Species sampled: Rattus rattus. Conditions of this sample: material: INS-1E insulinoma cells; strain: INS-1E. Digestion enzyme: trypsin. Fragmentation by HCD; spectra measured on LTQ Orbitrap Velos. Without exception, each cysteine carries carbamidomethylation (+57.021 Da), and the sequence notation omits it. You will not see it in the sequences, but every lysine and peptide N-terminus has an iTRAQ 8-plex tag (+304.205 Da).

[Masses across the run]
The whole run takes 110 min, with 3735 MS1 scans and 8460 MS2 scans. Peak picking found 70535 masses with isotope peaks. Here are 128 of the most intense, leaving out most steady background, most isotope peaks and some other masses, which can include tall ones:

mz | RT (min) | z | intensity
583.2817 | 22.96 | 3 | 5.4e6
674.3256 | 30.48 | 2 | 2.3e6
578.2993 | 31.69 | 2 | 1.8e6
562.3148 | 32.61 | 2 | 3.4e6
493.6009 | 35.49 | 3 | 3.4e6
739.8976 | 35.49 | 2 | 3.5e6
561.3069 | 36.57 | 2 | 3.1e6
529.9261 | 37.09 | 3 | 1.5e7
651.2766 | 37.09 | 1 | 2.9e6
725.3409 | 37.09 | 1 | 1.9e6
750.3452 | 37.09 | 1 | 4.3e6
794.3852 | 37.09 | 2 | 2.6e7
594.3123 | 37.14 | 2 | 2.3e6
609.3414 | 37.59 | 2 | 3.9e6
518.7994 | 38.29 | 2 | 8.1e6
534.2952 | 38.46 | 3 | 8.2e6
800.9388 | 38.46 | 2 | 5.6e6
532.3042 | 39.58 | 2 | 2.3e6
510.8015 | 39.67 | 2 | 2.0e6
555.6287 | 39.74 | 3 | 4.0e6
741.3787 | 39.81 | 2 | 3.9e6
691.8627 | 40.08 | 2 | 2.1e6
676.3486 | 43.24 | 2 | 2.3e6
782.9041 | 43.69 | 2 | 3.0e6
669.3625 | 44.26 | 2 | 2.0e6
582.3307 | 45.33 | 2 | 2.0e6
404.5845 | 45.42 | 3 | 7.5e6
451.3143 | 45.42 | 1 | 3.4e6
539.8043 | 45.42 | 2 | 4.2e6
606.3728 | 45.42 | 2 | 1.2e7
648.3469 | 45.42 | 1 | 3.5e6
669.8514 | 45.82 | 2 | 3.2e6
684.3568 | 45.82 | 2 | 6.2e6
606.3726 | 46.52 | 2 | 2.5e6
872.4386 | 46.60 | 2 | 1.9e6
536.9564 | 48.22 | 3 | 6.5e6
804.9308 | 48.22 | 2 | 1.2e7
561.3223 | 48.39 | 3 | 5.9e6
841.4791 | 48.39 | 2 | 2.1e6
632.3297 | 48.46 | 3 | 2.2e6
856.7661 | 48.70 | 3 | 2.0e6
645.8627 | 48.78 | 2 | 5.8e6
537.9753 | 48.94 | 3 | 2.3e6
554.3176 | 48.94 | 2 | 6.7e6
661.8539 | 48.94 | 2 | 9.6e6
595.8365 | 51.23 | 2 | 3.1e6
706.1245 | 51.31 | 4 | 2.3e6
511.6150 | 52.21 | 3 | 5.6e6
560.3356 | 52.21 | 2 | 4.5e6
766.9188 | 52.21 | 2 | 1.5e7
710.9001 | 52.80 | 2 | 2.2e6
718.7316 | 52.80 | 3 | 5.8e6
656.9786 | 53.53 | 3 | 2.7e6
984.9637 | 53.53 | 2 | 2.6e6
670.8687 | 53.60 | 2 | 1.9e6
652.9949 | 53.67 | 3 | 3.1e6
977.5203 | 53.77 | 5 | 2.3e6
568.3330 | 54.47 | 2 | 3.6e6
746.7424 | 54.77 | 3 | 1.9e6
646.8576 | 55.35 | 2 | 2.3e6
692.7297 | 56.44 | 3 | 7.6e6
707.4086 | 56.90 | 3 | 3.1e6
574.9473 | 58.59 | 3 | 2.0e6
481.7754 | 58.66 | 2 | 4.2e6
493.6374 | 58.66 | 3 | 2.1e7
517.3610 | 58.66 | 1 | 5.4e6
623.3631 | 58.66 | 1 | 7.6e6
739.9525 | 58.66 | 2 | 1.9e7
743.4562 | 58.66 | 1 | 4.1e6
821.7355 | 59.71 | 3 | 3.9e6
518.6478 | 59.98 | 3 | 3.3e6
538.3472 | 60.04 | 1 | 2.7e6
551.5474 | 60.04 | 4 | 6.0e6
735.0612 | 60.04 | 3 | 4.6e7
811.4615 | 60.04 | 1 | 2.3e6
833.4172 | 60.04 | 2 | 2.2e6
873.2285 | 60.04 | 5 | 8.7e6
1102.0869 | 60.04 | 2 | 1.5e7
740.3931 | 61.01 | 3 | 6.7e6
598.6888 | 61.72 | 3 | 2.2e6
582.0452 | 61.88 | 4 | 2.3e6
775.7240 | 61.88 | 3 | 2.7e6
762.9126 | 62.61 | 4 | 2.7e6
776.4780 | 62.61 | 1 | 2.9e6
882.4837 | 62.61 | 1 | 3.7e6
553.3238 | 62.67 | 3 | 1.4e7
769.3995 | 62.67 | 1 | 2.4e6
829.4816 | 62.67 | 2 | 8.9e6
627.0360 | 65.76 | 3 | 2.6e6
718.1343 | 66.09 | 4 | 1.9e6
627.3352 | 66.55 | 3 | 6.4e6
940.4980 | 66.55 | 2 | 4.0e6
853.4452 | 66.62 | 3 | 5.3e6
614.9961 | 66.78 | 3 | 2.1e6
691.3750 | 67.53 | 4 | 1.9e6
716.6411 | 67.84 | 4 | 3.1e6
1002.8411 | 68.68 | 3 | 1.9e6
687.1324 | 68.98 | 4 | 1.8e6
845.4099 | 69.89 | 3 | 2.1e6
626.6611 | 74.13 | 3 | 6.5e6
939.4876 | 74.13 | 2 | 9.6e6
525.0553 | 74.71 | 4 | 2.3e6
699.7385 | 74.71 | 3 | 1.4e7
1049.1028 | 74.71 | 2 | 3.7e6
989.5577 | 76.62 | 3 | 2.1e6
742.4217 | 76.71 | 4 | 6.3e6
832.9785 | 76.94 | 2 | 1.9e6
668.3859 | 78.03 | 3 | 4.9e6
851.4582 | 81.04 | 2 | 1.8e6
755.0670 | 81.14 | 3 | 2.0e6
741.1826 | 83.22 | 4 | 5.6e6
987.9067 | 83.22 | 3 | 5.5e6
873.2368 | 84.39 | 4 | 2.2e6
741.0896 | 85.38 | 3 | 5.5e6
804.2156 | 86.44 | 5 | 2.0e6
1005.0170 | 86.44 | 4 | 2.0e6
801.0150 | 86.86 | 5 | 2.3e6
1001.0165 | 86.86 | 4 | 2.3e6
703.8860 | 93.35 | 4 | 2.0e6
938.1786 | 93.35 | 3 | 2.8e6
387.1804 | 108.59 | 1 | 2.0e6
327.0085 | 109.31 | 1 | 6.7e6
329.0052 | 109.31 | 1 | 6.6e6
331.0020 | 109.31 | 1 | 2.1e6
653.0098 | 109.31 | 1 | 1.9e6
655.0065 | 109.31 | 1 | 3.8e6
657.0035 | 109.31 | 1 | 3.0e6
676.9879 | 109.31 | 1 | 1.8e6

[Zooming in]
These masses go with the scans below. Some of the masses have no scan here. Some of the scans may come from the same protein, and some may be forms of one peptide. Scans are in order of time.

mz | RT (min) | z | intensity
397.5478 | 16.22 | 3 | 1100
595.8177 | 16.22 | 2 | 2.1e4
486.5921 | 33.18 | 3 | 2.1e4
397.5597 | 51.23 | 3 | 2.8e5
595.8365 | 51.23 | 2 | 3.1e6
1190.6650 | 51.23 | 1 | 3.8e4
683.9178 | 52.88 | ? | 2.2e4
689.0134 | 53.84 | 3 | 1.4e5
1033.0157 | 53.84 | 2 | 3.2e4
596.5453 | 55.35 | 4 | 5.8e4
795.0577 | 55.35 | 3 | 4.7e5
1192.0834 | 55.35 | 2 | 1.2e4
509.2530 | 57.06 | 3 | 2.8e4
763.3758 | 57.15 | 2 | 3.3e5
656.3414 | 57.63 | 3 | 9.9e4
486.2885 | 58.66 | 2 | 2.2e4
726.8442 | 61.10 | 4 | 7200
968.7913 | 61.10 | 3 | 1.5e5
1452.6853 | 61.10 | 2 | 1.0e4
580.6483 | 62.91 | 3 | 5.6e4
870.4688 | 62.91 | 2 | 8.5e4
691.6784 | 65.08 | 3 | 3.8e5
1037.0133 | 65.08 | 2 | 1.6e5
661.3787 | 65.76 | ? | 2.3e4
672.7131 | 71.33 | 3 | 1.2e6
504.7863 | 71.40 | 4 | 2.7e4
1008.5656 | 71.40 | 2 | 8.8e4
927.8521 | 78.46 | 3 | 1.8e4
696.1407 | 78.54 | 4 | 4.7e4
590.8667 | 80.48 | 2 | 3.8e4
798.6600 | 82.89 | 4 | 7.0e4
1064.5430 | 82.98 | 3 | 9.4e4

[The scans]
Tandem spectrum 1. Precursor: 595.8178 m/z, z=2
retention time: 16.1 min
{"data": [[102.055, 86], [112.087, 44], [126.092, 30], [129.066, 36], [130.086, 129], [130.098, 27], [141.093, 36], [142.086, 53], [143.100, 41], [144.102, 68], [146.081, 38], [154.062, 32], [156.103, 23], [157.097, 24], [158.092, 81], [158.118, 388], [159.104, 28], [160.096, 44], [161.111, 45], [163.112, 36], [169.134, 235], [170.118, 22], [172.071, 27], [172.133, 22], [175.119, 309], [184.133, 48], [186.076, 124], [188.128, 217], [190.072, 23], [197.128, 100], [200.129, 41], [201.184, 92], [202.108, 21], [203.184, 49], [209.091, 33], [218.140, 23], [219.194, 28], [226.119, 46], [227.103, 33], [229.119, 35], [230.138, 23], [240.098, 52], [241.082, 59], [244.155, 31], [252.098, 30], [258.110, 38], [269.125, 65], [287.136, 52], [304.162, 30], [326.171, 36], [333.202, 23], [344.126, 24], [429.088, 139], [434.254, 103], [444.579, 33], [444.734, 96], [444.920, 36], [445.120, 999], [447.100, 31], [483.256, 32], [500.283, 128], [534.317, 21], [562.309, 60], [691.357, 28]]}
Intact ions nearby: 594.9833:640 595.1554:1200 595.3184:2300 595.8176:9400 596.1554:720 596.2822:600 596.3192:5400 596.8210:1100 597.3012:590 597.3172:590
Potential peptides:
1. EQEPVER | 0.99
Source protein: Death-inducer obliterator 1 (Dido1, A0A8I5ZXE0, Rattus norvegicus)
Labelled peaks: 175.119 y1 | 304.162 y2 | 500.283 y4 | 434.254 b1 | 562.309 b2 | 691.357 b3 | 158.092 y1-NH3 | 287.136 y2-NH3 | 483.256 y4-NH3 | 534.317 a2 | 102.055 E immonium | 112.087 R-NH3 immonium

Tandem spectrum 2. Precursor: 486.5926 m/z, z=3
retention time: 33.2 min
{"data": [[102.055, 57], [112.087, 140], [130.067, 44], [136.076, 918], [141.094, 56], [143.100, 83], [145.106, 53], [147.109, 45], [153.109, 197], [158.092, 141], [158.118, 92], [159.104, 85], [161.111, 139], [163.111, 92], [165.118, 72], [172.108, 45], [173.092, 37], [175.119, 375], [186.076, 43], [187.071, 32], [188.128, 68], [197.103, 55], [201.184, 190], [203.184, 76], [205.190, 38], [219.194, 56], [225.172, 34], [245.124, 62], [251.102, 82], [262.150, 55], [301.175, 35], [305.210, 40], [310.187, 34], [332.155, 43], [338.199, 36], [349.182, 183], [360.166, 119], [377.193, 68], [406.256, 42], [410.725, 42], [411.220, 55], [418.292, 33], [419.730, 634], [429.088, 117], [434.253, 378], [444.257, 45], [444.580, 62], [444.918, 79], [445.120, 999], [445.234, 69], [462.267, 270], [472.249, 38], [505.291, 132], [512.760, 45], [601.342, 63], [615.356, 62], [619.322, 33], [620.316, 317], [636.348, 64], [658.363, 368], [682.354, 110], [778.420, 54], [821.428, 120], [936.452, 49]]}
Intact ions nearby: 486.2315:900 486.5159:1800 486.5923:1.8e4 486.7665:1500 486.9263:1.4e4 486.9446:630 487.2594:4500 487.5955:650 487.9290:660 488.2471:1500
Potential peptides:
1. EADYGRLSSR | 0.99
Source protein: Protein GOLM2 (Golm2, D3ZW58, Rattus norvegicus)
Labelled peaks: 175.119 y1 | 262.150 y2 | 349.182 y3 | 462.267 y4 | 338.199 y6++ | 419.730 y7++ | 512.760 y9++ | 434.253 b1 | 505.291 b2 | 620.316 b3 | 158.092 y1-NH3 | 245.124 y2-NH3 | 332.155 y3-NH3 | 444.257 y4-H2O | 445.234 y4-NH3 | 601.342 y5-NH3 | 301.175 y5-NH3++ | 658.363 y6-NH3 | 821.428 y7-NH3 | 410.725 y7-H2O++ | 411.220 y7-NH3++ | 936.452 y8-NH3 | 406.256 a1 | 187.071 AD internal | 377.193 YGR internal | 102.055 E immonium | 112.087 R-NH3 immonium | 136.076 Y immonium | 305.210 cleaved tag

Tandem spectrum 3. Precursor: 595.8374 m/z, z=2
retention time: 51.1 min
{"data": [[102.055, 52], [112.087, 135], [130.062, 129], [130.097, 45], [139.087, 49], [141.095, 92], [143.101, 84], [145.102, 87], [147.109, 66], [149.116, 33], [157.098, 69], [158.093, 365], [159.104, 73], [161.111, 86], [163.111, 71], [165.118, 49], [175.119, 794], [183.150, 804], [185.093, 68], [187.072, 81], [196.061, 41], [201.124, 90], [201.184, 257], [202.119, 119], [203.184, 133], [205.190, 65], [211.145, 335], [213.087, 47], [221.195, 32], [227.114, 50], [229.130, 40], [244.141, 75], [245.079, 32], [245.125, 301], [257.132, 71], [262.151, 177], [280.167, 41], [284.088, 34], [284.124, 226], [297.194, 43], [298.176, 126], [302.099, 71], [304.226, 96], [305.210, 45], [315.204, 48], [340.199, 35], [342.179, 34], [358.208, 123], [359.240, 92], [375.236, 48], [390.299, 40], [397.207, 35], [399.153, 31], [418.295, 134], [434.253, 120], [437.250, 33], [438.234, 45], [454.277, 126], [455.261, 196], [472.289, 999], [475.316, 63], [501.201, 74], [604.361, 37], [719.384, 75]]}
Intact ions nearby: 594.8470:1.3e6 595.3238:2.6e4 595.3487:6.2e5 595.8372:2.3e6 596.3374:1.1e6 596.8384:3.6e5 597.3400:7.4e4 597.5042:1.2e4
Potential peptides:
1. LGEDPLSR | 0.99
Source protein: Eukaryotic translation initiation factor 3 subunit A (Eif3a, Q1JU68, Rattus norvegicus)
Labelled peaks: 175.119 y1 | 262.151 y2 | 375.236 y3 | 472.289 y4 | 418.295 b1 | 475.316 b2 | 604.361 b3 | 719.384 b4 | 158.093 y1-NH3 | 244.141 y2-H2O | 245.125 y2-NH3 | 358.208 y3-NH3 | 454.277 y4-H2O | 455.261 y4-NH3 | 390.299 a1 | 183.150 PL-CO internal | 185.093 DP-CO internal | 187.072 GE internal | 201.124 LS internal | 211.145 PL internal | 213.087 DP internal | 245.079 ED internal | 280.167 PLS-H2O internal | 284.088 GED-H2O internal | 298.176 PLS internal | 302.099 GED internal | 399.153 GEDP internal | 102.055 E immonium | 112.087 R-NH3 immonium | 305.210 cleaved tag

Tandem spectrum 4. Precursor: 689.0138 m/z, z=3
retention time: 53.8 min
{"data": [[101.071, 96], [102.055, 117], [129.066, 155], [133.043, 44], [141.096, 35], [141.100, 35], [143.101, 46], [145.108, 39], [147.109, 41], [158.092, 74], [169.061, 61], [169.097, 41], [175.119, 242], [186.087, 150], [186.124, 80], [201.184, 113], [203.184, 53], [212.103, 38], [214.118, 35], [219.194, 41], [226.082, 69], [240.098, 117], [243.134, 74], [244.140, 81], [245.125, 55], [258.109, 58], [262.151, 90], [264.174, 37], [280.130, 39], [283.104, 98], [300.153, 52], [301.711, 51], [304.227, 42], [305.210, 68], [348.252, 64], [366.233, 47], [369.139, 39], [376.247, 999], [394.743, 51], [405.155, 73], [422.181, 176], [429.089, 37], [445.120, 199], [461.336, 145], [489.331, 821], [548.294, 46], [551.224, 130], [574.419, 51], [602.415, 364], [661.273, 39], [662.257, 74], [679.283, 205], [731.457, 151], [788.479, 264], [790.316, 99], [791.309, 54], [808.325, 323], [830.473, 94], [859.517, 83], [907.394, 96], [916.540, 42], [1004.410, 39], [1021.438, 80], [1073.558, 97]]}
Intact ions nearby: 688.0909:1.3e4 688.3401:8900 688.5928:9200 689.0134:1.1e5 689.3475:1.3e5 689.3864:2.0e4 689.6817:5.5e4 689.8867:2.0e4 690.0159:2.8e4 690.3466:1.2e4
Potential peptides:
1. AILEGAGQNVEQECSR | 0.99
Source protein: Poly [ADP-ribose] polymerase (Parp14, F1LZ05, Rattus norvegicus)
Labelled peaks: 175.119 y1 | 262.151 y2 | 422.181 y3 | 551.224 y4 | 679.283 y5 | 808.325 y6 | 907.394 y7 | 1021.438 y8 | 376.247 b1 | 489.331 b2 | 602.415 b3 | 731.457 b4 | 788.479 b5 | 859.517 b6 | 916.540 b7 | 158.092 y1-NH3 | 244.140 y2-H2O | 245.125 y2-NH3 | 405.155 y3-NH3 | 661.273 y5-H2O | 662.257 y5-NH3 | 790.316 y6-H2O | 1004.410 y8-NH3 | 348.252 a1 | 461.336 a2 | 574.419 a3 | 129.066 GA internal | 186.087 GQ internal | 186.124 NV-CO internal | 214.118 NV internal | 240.098 EQ-H2O internal | 243.134 LE internal | 258.109 EQ internal | 300.153 LEG internal | 101.071 Q immonium | 102.055 E immonium | 133.043 C(cam) immonium | 305.210 cleaved tag | 791.309 y6-H2O iso1

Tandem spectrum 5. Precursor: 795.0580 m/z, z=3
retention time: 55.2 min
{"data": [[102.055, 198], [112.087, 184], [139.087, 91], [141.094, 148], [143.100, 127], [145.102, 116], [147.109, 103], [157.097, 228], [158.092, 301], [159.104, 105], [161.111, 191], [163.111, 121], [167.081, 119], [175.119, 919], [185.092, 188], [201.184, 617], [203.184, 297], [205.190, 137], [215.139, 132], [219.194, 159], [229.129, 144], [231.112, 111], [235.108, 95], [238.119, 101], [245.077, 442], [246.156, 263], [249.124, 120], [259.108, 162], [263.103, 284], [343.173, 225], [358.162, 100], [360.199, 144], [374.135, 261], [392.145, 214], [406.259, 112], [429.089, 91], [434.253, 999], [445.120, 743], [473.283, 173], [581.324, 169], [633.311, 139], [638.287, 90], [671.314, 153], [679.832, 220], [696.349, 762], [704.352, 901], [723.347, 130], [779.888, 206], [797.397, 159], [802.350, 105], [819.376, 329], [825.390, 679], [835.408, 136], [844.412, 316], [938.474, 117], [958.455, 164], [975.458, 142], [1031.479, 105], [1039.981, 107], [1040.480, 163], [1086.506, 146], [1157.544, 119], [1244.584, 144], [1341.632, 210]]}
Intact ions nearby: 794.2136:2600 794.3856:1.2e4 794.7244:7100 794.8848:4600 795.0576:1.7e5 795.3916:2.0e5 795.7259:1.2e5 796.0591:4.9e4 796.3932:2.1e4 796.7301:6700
Potential peptides:
1. EFDELSPSAQRDACLNAR | 0.99
Source protein: Sarcoplasmic/endoplasmic reticulum calcium ATPase 2 (Atp2a2, P11507, Rattus norvegicus)
Labelled peaks: 175.119 y1 | 246.156 y2 | 360.199 y3 | 473.283 y4 | 633.311 y5 | 704.352 y6 | 819.376 y7 | 679.832 y12++ | 723.347 y13++ | 779.888 y14++ | 844.412 y15++ | 434.253 b1 | 581.324 b2 | 696.349 b3 | 825.390 b4 | 938.474 b5 | 158.092 y1-NH3 | 229.129 y2-NH3 | 343.173 y3-NH3 | 802.350 y7-NH3 | 958.455 y8-NH3 | 1086.506 y9-NH3 | 1157.544 y10-NH3 | 1244.584 y11-NH3 | 1341.632 y12-NH3 | 671.314 y12-NH3++ | 835.408 y15-H2O++ | 406.259 a1 | 797.397 a4 | 157.097 SP-CO internal | 167.081 SP-H2O internal | 185.092 SP internal | 235.108 FD-CO internal | 245.077 DE internal | 263.103 FD internal | 358.162 DEL internal | 374.135 FDE-H2O internal | 392.145 FDE internal | 102.055 E immonium | 112.087 R-NH3 immonium

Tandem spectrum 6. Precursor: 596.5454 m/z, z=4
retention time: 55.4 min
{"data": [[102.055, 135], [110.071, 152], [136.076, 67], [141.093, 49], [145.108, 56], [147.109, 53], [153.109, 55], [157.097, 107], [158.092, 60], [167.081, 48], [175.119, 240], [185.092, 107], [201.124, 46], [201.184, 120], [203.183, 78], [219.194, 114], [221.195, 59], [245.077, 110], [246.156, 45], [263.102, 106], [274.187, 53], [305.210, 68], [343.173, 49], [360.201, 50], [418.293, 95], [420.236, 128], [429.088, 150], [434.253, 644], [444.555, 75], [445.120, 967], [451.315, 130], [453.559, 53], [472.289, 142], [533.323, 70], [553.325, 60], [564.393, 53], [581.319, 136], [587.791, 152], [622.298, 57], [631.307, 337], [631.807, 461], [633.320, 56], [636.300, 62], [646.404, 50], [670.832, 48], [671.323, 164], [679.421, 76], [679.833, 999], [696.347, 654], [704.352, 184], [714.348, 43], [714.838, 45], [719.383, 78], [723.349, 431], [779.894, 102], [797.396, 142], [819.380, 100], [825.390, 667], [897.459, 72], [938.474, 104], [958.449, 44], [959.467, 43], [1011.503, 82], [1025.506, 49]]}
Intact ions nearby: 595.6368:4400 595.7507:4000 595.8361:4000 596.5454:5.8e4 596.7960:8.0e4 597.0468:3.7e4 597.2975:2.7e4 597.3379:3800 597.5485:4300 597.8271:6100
Same neutral mass as scan 5, in a different charge state and at about the same time. Shared peaks include scan 5's y2, y3, y5, y6, y7, y12++, y13++ and y14++.
Potential peptides:
1. EFDELSPSAQRDACLNAR | 0.99
Source protein: Sarcoplasmic/endoplasmic reticulum calcium ATPase 2 (Atp2a2, P11507, Rattus norvegicus)
Labelled peaks: 175.119 y1 | 246.156 y2 | 360.201 y3 | 633.320 y5 | 704.352 y6 | 819.380 y7 | 587.791 y10++ | 631.307 y11++ | 679.833 y12++ | 453.559 y12+++ | 723.349 y13++ | 779.894 y14++ | 434.253 b1 | 581.319 b2 | 696.347 b3 | 825.390 b4 | 938.474 b5 | 1025.506 b6 | 158.092 y1-NH3 | 343.173 y3-NH3 | 958.449 y8-NH3 | 622.298 y11-H2O++ | 670.832 y12-H2O++ | 671.323 y12-NH3++ | 714.348 y13-H2O++ | 714.838 y13-NH3++ | 553.325 a2 | 797.396 a4 | 157.097 SP-CO internal | 167.081 SP-H2O internal | 185.092 SP internal | 201.124 LS internal | 245.077 DE internal | 263.102 FD internal | 102.055 E immonium | 305.210 cleaved tag | 631.807 y11++ iso1 | 959.467 y8-NH3 iso1

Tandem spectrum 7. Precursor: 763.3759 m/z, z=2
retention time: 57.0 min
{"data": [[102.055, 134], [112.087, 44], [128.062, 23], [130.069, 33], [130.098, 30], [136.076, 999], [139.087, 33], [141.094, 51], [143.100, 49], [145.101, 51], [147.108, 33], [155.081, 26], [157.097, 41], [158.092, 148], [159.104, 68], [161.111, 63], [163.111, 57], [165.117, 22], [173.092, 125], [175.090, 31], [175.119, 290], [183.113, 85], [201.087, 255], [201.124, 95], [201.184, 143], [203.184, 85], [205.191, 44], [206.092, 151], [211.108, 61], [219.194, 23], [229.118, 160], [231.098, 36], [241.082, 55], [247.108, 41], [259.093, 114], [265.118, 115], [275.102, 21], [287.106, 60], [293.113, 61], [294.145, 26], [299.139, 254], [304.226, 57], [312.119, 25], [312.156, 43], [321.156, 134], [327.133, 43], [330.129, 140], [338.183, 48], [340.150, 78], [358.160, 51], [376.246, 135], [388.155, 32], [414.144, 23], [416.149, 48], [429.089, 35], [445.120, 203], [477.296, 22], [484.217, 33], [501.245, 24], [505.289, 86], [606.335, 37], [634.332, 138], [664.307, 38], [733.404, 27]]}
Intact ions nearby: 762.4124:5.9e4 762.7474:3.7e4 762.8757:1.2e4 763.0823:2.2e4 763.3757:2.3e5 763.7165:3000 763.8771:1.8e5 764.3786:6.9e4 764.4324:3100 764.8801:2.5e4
Potential peptides:
1. AEEVEYYYR | 0.99
Source protein: Kinesin light chain (Klc2, A0A8I5Y868, Rattus norvegicus)
Labelled peaks: 175.119 y1 | 338.183 y2 | 501.245 y3 | 664.307 y4 | 376.246 b1 | 505.289 b2 | 634.332 b3 | 733.404 b4 | 158.092 y1-NH3 | 321.156 y2-NH3 | 484.217 y3-NH3 | 477.296 a2 | 606.335 a3 | 340.150 EEV-H2O internal | 358.160 EEV internal | 102.055 E immonium | 112.087 R-NH3 immonium | 136.076 Y immonium

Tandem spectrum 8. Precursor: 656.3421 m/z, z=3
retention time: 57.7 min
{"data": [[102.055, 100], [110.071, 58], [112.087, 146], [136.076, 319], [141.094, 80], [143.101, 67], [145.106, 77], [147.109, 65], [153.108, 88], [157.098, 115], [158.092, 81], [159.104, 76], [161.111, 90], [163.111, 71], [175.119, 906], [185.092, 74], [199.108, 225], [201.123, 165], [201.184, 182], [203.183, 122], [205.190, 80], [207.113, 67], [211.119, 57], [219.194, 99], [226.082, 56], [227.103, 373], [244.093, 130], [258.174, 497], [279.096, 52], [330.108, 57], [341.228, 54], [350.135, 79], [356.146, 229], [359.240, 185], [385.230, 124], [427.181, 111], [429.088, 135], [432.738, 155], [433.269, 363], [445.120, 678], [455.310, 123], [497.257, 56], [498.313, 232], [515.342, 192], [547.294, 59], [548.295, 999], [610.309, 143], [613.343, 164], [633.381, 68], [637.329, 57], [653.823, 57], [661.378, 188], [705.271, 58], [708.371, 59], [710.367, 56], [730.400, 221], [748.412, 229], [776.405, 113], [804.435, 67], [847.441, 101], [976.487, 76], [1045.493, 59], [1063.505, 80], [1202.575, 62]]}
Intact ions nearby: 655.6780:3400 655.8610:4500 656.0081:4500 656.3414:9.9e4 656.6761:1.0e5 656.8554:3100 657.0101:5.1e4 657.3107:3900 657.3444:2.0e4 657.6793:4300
Potential peptides:
1. QDLSPEEAYDLARR | 0.99
Source protein: Proteasome subunit beta type-8 (Psmb8, P28064, Rattus norvegicus)
Labelled peaks: 175.119 y1 | 515.342 y4 | 258.174 y4++ | 432.738 y7++ | 497.257 y8++ | 610.309 y10++ | 653.823 y11++ | 710.367 y12++ | 433.269 b1 | 548.295 b2 | 661.378 b3 | 748.412 b4 | 158.092 y1-NH3 | 385.230 y3-NH3 | 498.313 y4-NH3 | 613.343 y5-NH3 | 776.405 y6-NH3 | 847.441 y7-NH3 | 976.487 y8-NH3 | 1202.575 y10-NH3 | 730.400 b4-H2O | 633.381 a3 | 157.098 SP-CO internal | 185.092 SP internal | 199.108 PE-CO internal | 201.123 LS internal | 227.103 PE internal | 279.096 YD internal | 341.228 LAR internal | 350.135 AYD internal | 356.146 PEE internal | 427.181 PEEA internal | 705.271 PEEAYD internal | 102.055 E immonium | 112.087 R-NH3 immonium | 136.076 Y immonium

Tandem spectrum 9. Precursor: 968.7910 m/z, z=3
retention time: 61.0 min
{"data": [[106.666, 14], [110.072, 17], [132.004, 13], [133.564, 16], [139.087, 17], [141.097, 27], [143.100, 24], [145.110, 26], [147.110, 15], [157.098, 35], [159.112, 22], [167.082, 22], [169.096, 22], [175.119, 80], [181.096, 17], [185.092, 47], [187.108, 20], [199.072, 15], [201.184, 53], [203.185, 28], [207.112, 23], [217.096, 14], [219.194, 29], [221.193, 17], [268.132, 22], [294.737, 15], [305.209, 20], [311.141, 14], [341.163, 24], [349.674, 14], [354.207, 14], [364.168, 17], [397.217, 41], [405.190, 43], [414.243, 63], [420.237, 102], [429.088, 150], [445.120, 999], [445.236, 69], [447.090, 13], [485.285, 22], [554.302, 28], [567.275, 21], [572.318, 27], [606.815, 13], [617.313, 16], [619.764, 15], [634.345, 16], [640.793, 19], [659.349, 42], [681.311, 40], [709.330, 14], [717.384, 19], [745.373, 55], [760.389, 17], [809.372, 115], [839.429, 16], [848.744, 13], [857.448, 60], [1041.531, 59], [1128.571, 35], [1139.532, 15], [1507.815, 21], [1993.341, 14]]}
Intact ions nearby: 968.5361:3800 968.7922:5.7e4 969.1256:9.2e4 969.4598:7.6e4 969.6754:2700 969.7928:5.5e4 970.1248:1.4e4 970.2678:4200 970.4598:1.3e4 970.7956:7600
Potential peptides:
1. DM[Oxidation]NQPSSSFFSVESPSPTSSAPAAR | 0.99
Source protein: Double-stranded RNA-binding protein Staufen homolog 2 (Stau2, Q68SB1, Rattus norvegicus)
Labelled peaks: 175.119 y1 | 414.243 y4 | 485.285 y5 | 572.318 y6 | 659.349 y7 | 760.389 y8 | 857.448 y9 | 1041.531 y11 | 1128.571 y12 | 420.237 b1 | 567.275 b2 | 681.311 b3 | 809.372 b4 | 397.217 y4-NH3 | 554.302 y6-H2O | 839.429 y9-H2O | 617.313 b3-CH4SO | 745.373 b4-CH4SO | 305.209 cleaved tag

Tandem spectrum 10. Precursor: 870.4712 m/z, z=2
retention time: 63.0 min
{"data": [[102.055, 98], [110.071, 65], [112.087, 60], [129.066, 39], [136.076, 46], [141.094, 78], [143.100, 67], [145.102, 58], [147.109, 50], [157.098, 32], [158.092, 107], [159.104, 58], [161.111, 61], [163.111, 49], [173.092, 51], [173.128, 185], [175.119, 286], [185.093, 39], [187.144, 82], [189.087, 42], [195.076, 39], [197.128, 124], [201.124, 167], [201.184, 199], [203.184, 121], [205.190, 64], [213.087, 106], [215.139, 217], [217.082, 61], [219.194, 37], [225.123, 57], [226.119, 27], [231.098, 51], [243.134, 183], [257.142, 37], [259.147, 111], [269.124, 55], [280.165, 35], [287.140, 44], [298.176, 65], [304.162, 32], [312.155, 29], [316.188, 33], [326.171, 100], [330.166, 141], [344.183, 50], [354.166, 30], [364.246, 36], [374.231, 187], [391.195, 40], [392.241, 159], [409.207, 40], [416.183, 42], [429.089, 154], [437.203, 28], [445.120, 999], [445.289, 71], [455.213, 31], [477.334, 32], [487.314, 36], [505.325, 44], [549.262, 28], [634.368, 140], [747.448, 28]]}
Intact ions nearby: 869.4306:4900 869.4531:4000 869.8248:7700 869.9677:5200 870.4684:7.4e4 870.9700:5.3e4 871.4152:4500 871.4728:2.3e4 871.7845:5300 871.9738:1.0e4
Potential peptides:
1. SLEIETLTASSER | 0.99
Source protein: Zinc finger protein 654 (Zfp654, D3ZMK5, Rattus norvegicus)
Labelled peaks: 175.119 y1 | 304.162 y2 | 391.195 y3 | 549.262 y5 | 392.241 b1 | 505.325 b2 | 634.368 b3 | 747.448 b4 | 158.092 y1-NH3 | 287.140 y2-NH3 | 487.314 b2-H2O | 364.246 a1 | 477.334 a2 | 102.055 E immonium | 112.087 R-NH3 immonium

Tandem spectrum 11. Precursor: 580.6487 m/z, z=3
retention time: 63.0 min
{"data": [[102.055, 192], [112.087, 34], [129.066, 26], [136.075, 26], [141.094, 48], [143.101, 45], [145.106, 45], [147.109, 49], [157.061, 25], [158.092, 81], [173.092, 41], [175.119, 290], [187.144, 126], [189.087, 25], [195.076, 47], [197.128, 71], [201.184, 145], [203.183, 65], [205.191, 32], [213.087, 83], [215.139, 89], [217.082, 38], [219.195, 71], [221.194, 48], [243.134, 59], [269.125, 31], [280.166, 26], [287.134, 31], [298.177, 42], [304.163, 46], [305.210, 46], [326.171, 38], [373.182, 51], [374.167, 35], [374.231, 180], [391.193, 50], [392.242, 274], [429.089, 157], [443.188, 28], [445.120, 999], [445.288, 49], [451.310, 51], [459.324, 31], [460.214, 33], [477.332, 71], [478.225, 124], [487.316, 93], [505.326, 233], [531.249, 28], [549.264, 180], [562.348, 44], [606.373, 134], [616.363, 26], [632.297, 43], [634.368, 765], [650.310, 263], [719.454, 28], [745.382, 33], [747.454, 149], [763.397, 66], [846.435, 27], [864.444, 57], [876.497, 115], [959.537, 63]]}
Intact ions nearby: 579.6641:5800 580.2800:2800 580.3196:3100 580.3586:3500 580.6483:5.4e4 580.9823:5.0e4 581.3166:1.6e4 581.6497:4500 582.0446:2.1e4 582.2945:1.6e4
Same neutral mass as scan 10, in a different charge state and at about the same time. Recurring here: that scan's b1, b2, b3, b4, y1, y2, y3 and y5.
Potential peptides:
1. SLEIETLTASSER | 0.99
Source protein: Zinc finger protein 654 (Zfp654, D3ZMK5, Rattus norvegicus)
Labelled peaks: 175.119 y1 | 304.163 y2 | 391.193 y3 | 478.225 y4 | 549.264 y5 | 650.310 y6 | 763.397 y7 | 864.444 y8 | 392.242 b1 | 505.326 b2 | 634.368 b3 | 747.454 b4 | 876.497 b5 | 158.092 y1-NH3 | 287.134 y2-NH3 | 373.182 y3-H2O | 374.167 y3-NH3 | 460.214 y4-H2O | 531.249 y5-H2O | 632.297 y6-H2O | 745.382 y7-H2O | 846.435 y8-H2O | 487.316 b2-H2O | 616.363 b3-H2O | 959.537 b6-H2O | 477.332 a2 | 606.373 a3 | 719.454 a4 | 173.092 TA internal | 187.144 TL-CO internal | 189.087 SE-CO internal | 197.128 TL-H2O internal | 215.139 TL internal | 217.082 SE internal | 243.134 LE internal | 102.055 E immonium | 112.087 R-NH3 immonium | 305.210 cleaved tag

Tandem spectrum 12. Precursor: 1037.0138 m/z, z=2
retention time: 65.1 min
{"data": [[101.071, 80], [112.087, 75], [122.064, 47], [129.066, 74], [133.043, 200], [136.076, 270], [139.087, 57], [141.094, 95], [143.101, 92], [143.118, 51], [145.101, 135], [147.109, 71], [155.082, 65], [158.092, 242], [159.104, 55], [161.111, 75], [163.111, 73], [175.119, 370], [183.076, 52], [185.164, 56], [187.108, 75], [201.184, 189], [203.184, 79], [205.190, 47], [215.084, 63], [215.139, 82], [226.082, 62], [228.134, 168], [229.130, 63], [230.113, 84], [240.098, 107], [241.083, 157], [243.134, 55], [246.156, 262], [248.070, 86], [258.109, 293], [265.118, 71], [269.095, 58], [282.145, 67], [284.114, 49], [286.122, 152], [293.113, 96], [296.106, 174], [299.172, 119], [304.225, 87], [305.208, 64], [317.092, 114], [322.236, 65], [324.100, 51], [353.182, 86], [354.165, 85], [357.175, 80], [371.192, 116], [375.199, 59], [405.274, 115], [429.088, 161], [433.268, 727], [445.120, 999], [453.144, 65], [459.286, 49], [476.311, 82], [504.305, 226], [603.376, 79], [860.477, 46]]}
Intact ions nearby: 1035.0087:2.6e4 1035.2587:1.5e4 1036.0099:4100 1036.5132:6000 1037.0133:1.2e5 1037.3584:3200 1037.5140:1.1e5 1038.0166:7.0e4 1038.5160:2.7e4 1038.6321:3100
Potential peptides:
1. QAVQELVSSCYEEAR | 0.99
Source protein: Alpha-N-acetylglucosaminidase (Naglu, D3ZZL3, Rattus norvegicus)
Labelled peaks: 175.119 y1 | 246.156 y2 | 375.199 y3 | 433.268 b1 | 504.305 b2 | 603.376 b3 | 860.477 b5 | 158.092 y1-NH3 | 229.130 y2-NH3 | 405.274 a1 | 476.311 a2 | 299.172 AVQ internal | 353.182 QEL-H2O internal | 357.175 VQE internal | 371.192 QEL internal | 453.144 CYE internal | 101.071 Q immonium | 112.087 R-NH3 immonium | 133.043 C(cam) immonium | 136.076 Y immonium | 305.208 cleaved tag

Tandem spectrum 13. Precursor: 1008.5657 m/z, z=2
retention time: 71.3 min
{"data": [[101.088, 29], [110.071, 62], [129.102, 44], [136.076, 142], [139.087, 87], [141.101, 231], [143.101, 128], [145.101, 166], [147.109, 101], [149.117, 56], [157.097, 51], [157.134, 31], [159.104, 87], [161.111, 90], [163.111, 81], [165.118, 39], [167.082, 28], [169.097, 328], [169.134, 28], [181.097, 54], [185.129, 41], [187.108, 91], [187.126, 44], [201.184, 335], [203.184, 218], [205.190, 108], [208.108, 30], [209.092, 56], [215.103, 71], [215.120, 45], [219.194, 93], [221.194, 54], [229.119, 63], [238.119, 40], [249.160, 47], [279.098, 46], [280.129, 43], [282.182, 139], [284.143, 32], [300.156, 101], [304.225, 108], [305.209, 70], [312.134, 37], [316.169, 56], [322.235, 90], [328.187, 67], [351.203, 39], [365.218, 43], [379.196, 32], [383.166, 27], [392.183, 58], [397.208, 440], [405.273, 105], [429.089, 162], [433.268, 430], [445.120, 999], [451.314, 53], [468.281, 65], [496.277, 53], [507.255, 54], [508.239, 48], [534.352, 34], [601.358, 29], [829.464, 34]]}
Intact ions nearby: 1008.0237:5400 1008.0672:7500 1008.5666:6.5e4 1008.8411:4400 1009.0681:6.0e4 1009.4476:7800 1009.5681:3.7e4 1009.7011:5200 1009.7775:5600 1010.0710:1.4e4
Potential peptides:
1. QPALDVLYDVM[Oxidation]K | 0.90
Source protein: Eukaryotic translation initiation factor 3 subunit A (Eif3a, Q1JU68, Rattus norvegicus)
Labelled peaks: 451.314 y1 | 433.268 b1 | 601.358 b3 | 829.464 b5 | 534.352 y2-CH4SO | 405.273 a1 | 136.076 Y immonium | 305.209 cleaved tag

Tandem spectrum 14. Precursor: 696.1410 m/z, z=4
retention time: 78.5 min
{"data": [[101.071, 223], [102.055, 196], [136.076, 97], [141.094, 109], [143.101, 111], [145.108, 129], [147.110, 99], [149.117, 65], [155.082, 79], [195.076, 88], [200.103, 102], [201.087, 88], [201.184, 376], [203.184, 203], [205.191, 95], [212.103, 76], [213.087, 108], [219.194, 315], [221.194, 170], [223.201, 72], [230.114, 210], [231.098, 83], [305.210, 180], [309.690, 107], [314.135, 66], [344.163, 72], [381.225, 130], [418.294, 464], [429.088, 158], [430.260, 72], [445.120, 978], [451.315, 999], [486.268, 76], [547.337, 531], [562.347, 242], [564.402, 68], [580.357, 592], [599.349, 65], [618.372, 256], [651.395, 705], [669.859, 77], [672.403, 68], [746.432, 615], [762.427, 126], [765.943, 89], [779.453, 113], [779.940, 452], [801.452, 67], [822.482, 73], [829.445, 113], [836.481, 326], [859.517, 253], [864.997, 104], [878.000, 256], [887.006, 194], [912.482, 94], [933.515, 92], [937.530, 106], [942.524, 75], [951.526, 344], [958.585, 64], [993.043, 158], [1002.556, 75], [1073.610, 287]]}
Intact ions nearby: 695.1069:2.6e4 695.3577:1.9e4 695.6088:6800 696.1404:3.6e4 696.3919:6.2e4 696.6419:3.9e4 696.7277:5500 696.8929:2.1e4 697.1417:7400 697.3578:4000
Potential peptides:
1. LEAQLVDLRSELTETQAEK | 0.99
Source protein: Golgi-associated PDZ and coiled-coil motif-containing protein (Gopc, A0A8I5ZTW6, Rattus norvegicus)
Labelled peaks: 451.315 y1 | 580.357 y2 | 651.395 y3 | 779.453 y4 | 912.482 y13++ | 418.294 b1 | 547.337 b2 | 618.372 b3 | 746.432 b4 | 859.517 b5 | 958.585 b6 | 1073.610 b7 | 779.940 b11++ | 836.481 b12++ | 887.006 b13++ | 951.526 b14++ | 562.347 y2-H2O | 762.427 y4-NH3 | 381.225 y4-H2O++ | 878.000 b13-H2O++ | 942.524 b14-H2O++ | 993.043 b15-H2O++ | 200.103 AQ internal | 201.087 EA internal | 212.103 TQ-H2O internal | 213.087 TE-H2O internal | 230.114 TQ internal | 231.098 TE internal | 486.268 LRSE internal | 101.071 Q immonium | 102.055 E immonium | 305.210 cleaved tag

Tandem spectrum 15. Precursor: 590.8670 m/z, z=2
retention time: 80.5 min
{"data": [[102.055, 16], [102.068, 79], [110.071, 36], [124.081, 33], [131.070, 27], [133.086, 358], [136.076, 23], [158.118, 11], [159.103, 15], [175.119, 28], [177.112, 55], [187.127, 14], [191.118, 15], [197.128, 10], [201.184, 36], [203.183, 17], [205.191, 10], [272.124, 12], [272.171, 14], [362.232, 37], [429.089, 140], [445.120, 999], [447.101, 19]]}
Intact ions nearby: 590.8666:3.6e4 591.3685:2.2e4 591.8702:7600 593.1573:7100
Potential peptides: unknown

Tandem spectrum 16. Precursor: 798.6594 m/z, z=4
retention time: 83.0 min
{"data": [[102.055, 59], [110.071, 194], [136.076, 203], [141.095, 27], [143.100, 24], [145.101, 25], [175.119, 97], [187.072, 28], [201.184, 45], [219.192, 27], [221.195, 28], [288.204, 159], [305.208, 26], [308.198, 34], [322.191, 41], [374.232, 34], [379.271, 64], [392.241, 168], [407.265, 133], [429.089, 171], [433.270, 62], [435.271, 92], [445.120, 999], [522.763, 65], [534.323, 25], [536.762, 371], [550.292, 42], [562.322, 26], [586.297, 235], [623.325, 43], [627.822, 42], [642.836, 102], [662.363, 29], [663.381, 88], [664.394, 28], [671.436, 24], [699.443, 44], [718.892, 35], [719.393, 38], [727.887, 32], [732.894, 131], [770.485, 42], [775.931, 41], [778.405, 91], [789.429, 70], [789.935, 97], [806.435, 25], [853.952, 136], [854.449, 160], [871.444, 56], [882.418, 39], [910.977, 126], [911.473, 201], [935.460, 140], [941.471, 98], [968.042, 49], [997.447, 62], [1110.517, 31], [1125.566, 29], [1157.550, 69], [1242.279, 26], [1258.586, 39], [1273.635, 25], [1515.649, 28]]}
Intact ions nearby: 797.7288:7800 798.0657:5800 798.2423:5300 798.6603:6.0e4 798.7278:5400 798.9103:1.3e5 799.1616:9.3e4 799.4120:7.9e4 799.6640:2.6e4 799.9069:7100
Potential peptides:
1. QTYGNTREPLLENLTSEYDLDLFR | 0.99
Source protein: Histone acetyltransferase KAT7 (Kat7, Q810T5, Rattus norvegicus)
Labelled peaks: 175.119 y1 | 322.191 y2 | 435.271 y3 | 550.292 y4 | 663.381 y5 | 778.405 y6 | 941.471 y7 | 1157.550 y9 | 1258.586 y10 | 433.270 b1 | 534.323 b2 | 627.822 b8++ | 732.894 b10++ | 789.429 b11++ | 853.952 b12++ | 910.977 b13++ | 102.055 E immonium | 136.076 Y immonium | 305.208 cleaved tag | 664.394 y5 iso1 | 789.935 b11++ iso1 | 854.449 b12++ iso1 | 911.473 b13++ iso1

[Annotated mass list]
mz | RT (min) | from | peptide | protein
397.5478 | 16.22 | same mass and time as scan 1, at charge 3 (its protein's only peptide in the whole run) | EQEPVER | Dido1 (rests on one peptide)
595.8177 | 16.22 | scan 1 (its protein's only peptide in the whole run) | EQEPVER | Dido1 (rests on one peptide)
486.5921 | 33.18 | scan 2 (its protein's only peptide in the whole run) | EADYGRLSSR | Golm2 (rests on one peptide)
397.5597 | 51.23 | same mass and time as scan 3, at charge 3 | LGEDPLSR | Eif3a
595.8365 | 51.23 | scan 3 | LGEDPLSR | Eif3a
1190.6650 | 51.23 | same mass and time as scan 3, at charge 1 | LGEDPLSR | Eif3a
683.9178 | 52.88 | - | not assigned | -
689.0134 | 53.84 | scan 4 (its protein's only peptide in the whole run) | AILEGAGQNVEQECSR | Parp14 (rests on one peptide)
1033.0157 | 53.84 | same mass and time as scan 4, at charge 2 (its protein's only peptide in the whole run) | AILEGAGQNVEQECSR | Parp14 (rests on one peptide)
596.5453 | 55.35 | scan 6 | EFDELSPSAQRDACLNAR | Atp2a2
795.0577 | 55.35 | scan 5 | EFDELSPSAQRDACLNAR | Atp2a2
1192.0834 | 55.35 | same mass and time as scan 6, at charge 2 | EFDELSPSAQRDACLNAR | Atp2a2
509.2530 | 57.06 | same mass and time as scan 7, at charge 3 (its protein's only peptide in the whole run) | AEEVEYYYR | Klc2 (rests on one peptide)
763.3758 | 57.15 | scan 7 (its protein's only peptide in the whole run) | AEEVEYYYR | Klc2 (rests on one peptide)
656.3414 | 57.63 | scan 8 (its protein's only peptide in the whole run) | QDLSPEEAYDLARR | Psmb8 (rests on one peptide)
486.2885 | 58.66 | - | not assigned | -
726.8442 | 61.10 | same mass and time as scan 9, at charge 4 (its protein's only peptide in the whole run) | DM[Oxidation]NQPSSSFFSVESPSPTSSAPAAR | Stau2 (rests on one peptide)
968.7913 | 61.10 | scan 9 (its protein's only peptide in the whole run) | DM[Oxidation]NQPSSSFFSVESPSPTSSAPAAR | Stau2 (rests on one peptide)
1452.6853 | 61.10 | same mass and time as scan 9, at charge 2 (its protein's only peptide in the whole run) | DM[Oxidation]NQPSSSFFSVESPSPTSSAPAAR | Stau2 (rests on one peptide)
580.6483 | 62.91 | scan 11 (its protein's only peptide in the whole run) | SLEIETLTASSER | Zfp654 (rests on one peptide)
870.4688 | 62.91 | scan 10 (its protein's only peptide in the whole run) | SLEIETLTASSER | Zfp654 (rests on one peptide)
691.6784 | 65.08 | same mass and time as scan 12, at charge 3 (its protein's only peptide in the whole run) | QAVQELVSSCYEEAR | Naglu (rests on one peptide)
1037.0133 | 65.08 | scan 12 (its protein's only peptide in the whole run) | QAVQELVSSCYEEAR | Naglu (rests on one peptide)
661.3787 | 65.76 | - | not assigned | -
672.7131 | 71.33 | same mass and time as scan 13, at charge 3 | QPALDVLYDVM[Oxidation]K | Eif3a
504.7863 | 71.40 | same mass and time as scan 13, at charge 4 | QPALDVLYDVM[Oxidation]K | Eif3a
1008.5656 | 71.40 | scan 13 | QPALDVLYDVM[Oxidation]K | Eif3a
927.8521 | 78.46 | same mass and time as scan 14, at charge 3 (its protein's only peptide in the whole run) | LEAQLVDLRSELTETQAEK | Gopc (rests on one peptide)
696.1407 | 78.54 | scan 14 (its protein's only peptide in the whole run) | LEAQLVDLRSELTETQAEK | Gopc (rests on one peptide)
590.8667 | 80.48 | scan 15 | not assigned | -
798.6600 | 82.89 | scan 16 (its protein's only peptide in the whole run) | QTYGNTREPLLENLTSEYDLDLFR | Kat7 (rests on one peptide)
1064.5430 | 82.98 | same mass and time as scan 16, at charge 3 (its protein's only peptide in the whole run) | QTYGNTREPLLENLTSEYDLDLFR | Kat7 (rests on one peptide)

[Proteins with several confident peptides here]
- Scans 3 and 13: 2 peptides of Eukaryotic translation initiation factor 3 subunit A (Eif3a, Q1JU68, Rattus norvegicus). These scans cover residues 25-36 and 878-885 of its 1354 residues.